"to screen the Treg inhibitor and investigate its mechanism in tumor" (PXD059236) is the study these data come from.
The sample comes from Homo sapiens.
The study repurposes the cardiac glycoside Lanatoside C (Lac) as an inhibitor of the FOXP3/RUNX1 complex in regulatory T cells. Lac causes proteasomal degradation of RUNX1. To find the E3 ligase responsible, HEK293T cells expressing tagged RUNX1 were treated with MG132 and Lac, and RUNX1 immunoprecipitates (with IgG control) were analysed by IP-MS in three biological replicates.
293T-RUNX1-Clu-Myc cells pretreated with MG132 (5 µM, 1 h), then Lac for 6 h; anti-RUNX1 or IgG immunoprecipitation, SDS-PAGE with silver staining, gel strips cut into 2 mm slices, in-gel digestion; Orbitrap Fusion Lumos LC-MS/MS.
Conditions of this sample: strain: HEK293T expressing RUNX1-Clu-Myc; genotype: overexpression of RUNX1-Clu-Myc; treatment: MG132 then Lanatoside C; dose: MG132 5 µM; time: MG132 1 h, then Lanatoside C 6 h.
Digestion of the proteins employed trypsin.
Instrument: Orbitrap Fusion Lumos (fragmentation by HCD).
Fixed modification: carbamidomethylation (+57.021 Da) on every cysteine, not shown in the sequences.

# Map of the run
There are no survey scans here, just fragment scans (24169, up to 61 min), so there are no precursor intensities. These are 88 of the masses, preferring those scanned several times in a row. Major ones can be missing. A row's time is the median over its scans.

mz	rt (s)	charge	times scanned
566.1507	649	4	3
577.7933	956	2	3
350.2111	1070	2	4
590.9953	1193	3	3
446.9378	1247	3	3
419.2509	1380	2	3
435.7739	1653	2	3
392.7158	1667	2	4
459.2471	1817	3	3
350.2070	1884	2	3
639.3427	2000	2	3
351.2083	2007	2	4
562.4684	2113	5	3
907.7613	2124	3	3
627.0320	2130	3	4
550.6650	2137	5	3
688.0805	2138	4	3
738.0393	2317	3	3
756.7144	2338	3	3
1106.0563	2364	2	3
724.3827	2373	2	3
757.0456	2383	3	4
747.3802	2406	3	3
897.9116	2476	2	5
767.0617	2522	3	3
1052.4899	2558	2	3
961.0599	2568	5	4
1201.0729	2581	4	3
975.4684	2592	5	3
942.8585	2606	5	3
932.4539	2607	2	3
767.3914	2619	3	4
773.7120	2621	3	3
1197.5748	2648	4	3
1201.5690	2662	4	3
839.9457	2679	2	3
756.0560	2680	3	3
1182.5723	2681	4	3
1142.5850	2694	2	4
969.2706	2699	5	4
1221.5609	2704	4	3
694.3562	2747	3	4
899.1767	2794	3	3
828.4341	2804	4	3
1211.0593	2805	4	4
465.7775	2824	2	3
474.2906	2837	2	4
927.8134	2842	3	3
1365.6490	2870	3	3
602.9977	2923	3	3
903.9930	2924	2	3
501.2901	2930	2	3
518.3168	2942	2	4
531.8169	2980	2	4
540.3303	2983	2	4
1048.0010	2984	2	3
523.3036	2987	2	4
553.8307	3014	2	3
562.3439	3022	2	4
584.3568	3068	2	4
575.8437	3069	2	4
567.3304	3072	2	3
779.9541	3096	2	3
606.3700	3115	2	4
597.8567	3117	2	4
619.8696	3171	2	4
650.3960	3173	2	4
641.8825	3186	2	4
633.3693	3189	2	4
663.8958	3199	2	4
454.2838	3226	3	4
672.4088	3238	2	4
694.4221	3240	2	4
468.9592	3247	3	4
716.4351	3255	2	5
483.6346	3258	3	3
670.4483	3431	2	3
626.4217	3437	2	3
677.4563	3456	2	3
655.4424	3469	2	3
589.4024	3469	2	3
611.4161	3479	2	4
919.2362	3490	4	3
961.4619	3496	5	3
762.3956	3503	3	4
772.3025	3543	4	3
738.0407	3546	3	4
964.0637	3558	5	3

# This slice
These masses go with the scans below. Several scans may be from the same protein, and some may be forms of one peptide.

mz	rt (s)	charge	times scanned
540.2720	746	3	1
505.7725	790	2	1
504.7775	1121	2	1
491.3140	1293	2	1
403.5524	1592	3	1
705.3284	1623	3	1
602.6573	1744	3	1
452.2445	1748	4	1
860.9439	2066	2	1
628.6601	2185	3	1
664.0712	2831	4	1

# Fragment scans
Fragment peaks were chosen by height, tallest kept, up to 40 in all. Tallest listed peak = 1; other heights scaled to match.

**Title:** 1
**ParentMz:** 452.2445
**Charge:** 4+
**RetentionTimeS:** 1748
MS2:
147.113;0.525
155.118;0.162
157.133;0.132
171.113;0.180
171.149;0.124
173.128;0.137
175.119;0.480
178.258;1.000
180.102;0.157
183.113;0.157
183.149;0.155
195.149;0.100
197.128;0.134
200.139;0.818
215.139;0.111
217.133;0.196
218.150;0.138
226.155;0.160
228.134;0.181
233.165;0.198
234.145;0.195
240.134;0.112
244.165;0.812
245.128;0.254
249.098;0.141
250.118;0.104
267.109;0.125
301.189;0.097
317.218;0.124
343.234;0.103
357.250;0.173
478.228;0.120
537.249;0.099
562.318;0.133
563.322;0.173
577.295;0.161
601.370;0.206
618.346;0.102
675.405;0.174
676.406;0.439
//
Peak identities: 147.113 [y1], 226.155 [y2-H2O], 244.165 [y2], 301.189 [y5²⁺], 357.250 [y3], 601.370 [y5]
Proposed peptide: FREKIDNSNTPFLPK - fairly high
Protein: Exosome complex component 10 (EXOSC10, Q01780)

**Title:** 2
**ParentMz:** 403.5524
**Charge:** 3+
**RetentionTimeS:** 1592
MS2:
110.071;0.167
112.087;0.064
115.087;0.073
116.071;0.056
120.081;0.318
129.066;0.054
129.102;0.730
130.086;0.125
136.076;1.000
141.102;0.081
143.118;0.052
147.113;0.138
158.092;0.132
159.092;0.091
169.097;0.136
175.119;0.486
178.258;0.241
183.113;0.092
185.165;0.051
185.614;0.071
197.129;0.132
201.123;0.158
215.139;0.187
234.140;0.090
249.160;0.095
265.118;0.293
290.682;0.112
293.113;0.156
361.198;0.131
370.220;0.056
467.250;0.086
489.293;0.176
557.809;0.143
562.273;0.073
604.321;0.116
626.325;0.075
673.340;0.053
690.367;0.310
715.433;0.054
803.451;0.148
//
Peak identities: 112.087 [imm R-NH3], 129.102 [y1-H2O], 130.086 [y1-NH3], 136.076 [imm Y], 147.113 [y1], 159.092 [imm W], 249.160 [a2], 489.293 [y3], 673.340 [y5-NH3], 690.367 [y5], 803.451 [y6]
Proposed peptide: IYEISNRWK - high
Protein: Exosome complex component 10 (EXOSC10, Q01780)

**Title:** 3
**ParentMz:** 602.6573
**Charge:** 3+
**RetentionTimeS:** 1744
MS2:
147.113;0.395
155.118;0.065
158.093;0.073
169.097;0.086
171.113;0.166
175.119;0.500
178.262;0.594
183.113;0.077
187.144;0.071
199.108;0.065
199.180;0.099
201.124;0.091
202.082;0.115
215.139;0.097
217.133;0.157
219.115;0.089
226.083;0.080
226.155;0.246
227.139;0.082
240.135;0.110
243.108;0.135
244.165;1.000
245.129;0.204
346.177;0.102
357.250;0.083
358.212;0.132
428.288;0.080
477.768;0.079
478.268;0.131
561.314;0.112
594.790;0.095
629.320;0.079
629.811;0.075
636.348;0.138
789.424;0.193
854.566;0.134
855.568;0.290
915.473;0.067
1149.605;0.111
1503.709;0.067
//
Same neutral mass as scan 1, in a different charge state and at about the same time. Shared peaks include scan 1's y1, y2 and y3.
Peak identities: 147.113 [y1], 226.155 [y2-H2O], 227.139 [y2-NH3], 244.165 [y2], 346.177 [internal TPF], 357.250 [y3], 358.212 [internal PFL], 561.314 [b4], 594.790 [b10-NH3²⁺], 789.424 [b6]
Proposed peptide: FREKIDNSNTPFLPK - fairly high
Protein: Exosome complex component 10 (EXOSC10, Q01780)

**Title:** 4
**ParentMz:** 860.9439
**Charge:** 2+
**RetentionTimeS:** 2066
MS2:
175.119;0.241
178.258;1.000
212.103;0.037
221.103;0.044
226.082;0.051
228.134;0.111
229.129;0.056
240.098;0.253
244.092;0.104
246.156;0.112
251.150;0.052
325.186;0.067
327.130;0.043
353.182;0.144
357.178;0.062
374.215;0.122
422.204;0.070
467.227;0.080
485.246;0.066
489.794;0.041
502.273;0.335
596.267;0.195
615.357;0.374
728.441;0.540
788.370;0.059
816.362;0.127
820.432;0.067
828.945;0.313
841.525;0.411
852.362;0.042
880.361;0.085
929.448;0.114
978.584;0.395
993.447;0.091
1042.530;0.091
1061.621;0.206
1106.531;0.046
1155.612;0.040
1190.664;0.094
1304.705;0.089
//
Peak identities: 175.119 [y1], 212.103 [a2], 226.082 [internal NE-H2O], 228.134 [internal IN], 229.129 [y2-NH3], 240.098 [b2], 244.092 [internal NE], 246.156 [y2], 251.150 [internal HL], 325.186 [a3], 353.182 [b3], 357.178 [internal INE], 374.215 [y3], 467.227 [b4], 485.246 [y4-NH3], 489.794 [y8²⁺], 502.273 [y4], 596.267 [b5], 615.357 [y5], 728.441 [y6], 816.362 [b7-CH4SO], 828.945 [precursor-CH4SO²⁺], 841.525 [y7], 852.362 [a7], 880.361 [b7], 929.448 [b8-CH4SO], 978.584 [y8], 993.447 [b8], 1042.530 [b9-CH4SO], 1061.621 [y9-CH4SO], 1106.531 [b9], 1155.612 [b10-CH4SO], 1190.664 [y10-CH4SO], 1304.705 [y11-CH4SO]
Proposed peptide: (pyro)-QQINEM(ox)HLLIQQAR - high
Protein: Exosome complex component 10 (EXOSC10, Q01780)

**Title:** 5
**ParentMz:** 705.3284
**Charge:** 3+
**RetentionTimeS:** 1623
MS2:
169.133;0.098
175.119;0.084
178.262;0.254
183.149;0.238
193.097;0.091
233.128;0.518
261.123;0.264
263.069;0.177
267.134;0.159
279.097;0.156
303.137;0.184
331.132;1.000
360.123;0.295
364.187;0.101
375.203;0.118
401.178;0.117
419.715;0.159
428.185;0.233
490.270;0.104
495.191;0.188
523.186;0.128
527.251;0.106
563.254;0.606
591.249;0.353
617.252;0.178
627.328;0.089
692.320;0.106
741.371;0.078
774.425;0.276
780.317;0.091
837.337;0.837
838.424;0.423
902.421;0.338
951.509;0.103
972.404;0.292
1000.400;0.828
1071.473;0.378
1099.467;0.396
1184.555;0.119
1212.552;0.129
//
Peak identities: 401.178 [b3], 490.270 [y4-CH4SO], 617.252 [b5], 627.328 [y5-CH4SO], 741.371 [y6-CH4SO], 780.317 [b6], 837.337 [b7], 838.424 [y7-CH4SO], 902.421 [y7], 951.509 [y8-CH4SO], 972.404 [a8], 1000.400 [b8], 1071.473 [a9], 1099.467 [b9], 1184.555 [a10], 1212.552 [b10]
Proposed peptide: REDESYGYVLPNHM(ox)M(ox)LK - fairly high
Protein: Exosome complex component 10 (EXOSC10, Q01780)

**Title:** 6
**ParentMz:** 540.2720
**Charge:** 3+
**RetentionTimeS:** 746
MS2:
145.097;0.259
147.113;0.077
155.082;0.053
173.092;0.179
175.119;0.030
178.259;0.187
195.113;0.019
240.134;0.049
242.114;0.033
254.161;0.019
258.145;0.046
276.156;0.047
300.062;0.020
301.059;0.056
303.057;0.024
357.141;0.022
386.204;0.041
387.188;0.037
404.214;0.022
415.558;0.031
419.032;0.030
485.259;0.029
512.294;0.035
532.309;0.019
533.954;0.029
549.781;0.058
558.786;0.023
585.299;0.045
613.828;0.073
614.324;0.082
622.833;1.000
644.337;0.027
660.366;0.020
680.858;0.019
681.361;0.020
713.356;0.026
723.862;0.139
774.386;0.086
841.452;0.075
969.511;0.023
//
Peak identities: 145.097 [a2], 147.113 [y1], 155.082 [b2-H2O], 173.092 [b2], 242.114 [b3-H2O], 254.161 [internal PR], 258.145 [y2-H2O], 276.156 [y2], 357.141 [b4-H2O], 386.204 [y3-H2O], 387.188 [y3-NH3], 404.214 [y3], 532.309 [y4], 585.299 [internal PRTTE], 613.828 [y10-H2O²⁺], 614.324 [y10-NH3²⁺], 622.833 [y10²⁺], 660.366 [y5], 713.356 [internal PRTTEQ], 723.862 [y12²⁺], 774.386 [y13²⁺]
Proposed peptide: ATSDPRTTEQKQEK - high
Protein: Exosome complex component 10 (EXOSC10, Q01780)

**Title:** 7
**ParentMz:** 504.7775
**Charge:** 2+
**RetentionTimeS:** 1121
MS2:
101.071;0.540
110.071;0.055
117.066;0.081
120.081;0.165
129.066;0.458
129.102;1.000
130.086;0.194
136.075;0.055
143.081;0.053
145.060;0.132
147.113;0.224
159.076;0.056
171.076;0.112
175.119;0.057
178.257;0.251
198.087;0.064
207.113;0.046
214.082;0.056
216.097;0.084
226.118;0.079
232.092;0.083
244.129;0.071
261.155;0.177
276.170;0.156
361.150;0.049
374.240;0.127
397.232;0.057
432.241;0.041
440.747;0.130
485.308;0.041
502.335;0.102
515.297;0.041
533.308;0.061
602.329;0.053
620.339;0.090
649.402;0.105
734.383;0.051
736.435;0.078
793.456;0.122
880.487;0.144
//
Peak identities: 101.071 [imm Q], 120.081 [imm F], 198.087 [b2-H2O], 216.097 [b2], 374.240 [y3], 397.232 [y7²⁺], 485.308 [y4-NH3], 502.335 [y4], 649.402 [y5], 736.435 [y6], 793.456 [y7]
Proposed peptide: NTGSFKKQV - high
Protein: Isoform 2 of Intraflagellar transport protein 74 homolog (IFT74, Q96LB3-2)

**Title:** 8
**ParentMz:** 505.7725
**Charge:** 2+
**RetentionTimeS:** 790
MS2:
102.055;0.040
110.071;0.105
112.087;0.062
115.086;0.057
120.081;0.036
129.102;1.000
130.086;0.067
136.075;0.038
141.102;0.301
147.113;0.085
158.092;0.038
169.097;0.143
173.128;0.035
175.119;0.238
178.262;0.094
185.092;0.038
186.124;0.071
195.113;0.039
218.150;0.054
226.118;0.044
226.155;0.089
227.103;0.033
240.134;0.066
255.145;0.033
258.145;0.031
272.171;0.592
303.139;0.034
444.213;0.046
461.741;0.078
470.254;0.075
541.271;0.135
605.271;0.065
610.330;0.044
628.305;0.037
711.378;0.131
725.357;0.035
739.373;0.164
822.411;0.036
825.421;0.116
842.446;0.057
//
Peak identities: 102.055 [imm E], 112.087 [imm R-NH3], 141.102 [a2], 158.092 [y1-NH3], 169.097 [b2], 175.119 [y1], 185.092 [internal PS], 195.113 [internal PP], 227.103 [internal EP], 255.145 [y2-NH3], 272.171 [y2], 461.741 [y8-NH3²⁺], 470.254 [y8²⁺], 610.330 [b6], 711.378 [a7], 739.373 [b7], 825.421 [y7-NH3], 842.446 [y7]
Proposed peptide: APPSTREPR - high
Protein: Exosome complex component 10 (EXOSC10, Q01780)

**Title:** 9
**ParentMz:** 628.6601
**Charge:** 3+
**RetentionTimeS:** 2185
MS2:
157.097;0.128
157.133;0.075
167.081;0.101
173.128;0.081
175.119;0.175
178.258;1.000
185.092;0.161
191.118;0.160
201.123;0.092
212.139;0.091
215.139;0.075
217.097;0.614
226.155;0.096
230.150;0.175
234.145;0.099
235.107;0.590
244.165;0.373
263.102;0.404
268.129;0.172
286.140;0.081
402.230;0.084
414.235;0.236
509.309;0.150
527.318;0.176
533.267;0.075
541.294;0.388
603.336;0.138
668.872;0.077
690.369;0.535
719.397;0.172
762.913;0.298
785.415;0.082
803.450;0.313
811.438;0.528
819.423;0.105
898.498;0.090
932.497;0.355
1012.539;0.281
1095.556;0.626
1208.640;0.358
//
Peak identities: 157.097 [internal PS-CO], 167.081 [internal PS-H2O], 173.128 [internal IS-CO], 185.092 [internal PS], 201.123 [internal IS], 212.139 [internal TK-H2O], 230.150 [internal TK], 235.107 [a2], 263.102 [b2], 268.129 [internal PST-H2O], 286.140 [internal PST], 402.230 [y6²⁺], 414.235 [internal PSTK], 527.318 [internal PSTKI], 541.294 [y13³⁺], 603.336 [y4], 668.872 [y10²⁺], 690.369 [y5], 719.397 [y11²⁺], 762.913 [y12²⁺], 803.450 [y6], 811.438 [y13²⁺], 932.497 [y7], 1095.556 [y8], 1208.640 [y9]
Proposed peptide: FDPSTKIYEISNRWK - high
Protein: Exosome complex component 10 (EXOSC10, Q01780)

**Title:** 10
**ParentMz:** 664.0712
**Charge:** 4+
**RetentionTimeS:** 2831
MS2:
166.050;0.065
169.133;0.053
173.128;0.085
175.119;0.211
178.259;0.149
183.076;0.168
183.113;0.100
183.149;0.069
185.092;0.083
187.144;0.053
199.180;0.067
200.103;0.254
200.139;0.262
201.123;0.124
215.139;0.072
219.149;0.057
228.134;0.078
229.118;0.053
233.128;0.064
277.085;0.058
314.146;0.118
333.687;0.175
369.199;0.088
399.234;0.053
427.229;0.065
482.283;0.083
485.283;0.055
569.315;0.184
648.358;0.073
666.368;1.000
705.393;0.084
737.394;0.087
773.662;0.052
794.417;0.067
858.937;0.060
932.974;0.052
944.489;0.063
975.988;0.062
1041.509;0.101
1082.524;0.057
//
Peak identities: 173.128 [internal SL-CO], 175.119 [y1], 183.076 [b2-NH3], 183.113 [internal SL-H2O], 185.092 [internal PS], 200.103 [b2], 200.139 [internal NI-CO], 201.123 [internal SL], 228.134 [internal NI], 277.085 [internal M(ox)E], 314.146 [b3], 333.687 [y6²⁺], 369.199 [y3], 399.234 [a4], 427.229 [b4], 482.283 [y4], 569.315 [y5], 648.358 [y6-H2O], 666.368 [y6], 705.393 [y12-CH4SO²⁺], 737.394 [y12²⁺], 794.417 [y13²⁺], 858.937 [y14²⁺], 975.988 [y16²⁺]
Proposed peptide: AQNIM(ox)ESFENPFRM(ox)FLPSLGHR - high
Protein: Exosome complex component 10 (EXOSC10, Q01780)

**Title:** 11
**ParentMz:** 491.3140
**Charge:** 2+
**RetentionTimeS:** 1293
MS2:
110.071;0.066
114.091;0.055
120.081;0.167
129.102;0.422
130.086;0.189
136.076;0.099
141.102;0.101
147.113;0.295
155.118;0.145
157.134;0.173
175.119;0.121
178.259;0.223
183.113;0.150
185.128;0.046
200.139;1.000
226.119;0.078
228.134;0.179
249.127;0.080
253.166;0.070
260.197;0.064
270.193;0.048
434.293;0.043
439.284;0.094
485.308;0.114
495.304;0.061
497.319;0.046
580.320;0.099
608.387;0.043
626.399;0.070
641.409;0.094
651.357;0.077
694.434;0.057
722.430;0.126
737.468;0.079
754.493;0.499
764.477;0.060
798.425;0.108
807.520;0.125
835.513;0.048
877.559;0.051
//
Peak identities: 129.102 [y1-H2O], 130.086 [y1-NH3], 147.113 [y1], 200.139 [a2], 226.119 [internal PQ], 228.134 [b2], 260.197 [y2], 270.193 [internal IR], 434.293 [y7²⁺], 485.308 [y4], 495.304 [internal IRPQ], 497.319 [b4], 641.409 [y5], 694.434 [a6], 722.430 [b6], 737.468 [y6-NH3], 754.493 [y6], 807.520 [a7], 835.513 [b7]
Proposed peptide: NIIRPQLK - high
Protein: Exosome complex component 10 (EXOSC10, Q01780)

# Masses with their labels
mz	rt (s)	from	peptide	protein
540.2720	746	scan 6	ATSDPRTTEQKQEK	EXOSC10
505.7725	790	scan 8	APPSTREPR	EXOSC10
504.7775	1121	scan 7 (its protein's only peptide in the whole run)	NTGSFKKQV	IFT74 (rests on one peptide)
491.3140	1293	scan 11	NIIRPQLK	EXOSC10
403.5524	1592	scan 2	IYEISNRWK	EXOSC10
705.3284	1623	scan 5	REDESYGYVLPNHM(ox)M(ox)LK	EXOSC10
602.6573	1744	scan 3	FREKIDNSNTPFLPK	EXOSC10
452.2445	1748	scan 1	FREKIDNSNTPFLPK	EXOSC10
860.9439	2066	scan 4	(pyro)-QQINEM(ox)HLLIQQAR	EXOSC10
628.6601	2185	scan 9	FDPSTKIYEISNRWK	EXOSC10
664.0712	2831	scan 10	AQNIM(ox)ESFENPFRM(ox)FLPSLGHR	EXOSC10

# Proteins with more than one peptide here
- Scans 1, 2, 3, 4, 5, 6, 8, 9, 10 and 11: 9 peptides of Exosome complex component 10 (EXOSC10, Q01780). These scans cover residues 2-10, 179-201, 523-539, 564-577, 681-702, 711-725 and 783-796 of its 885 residues.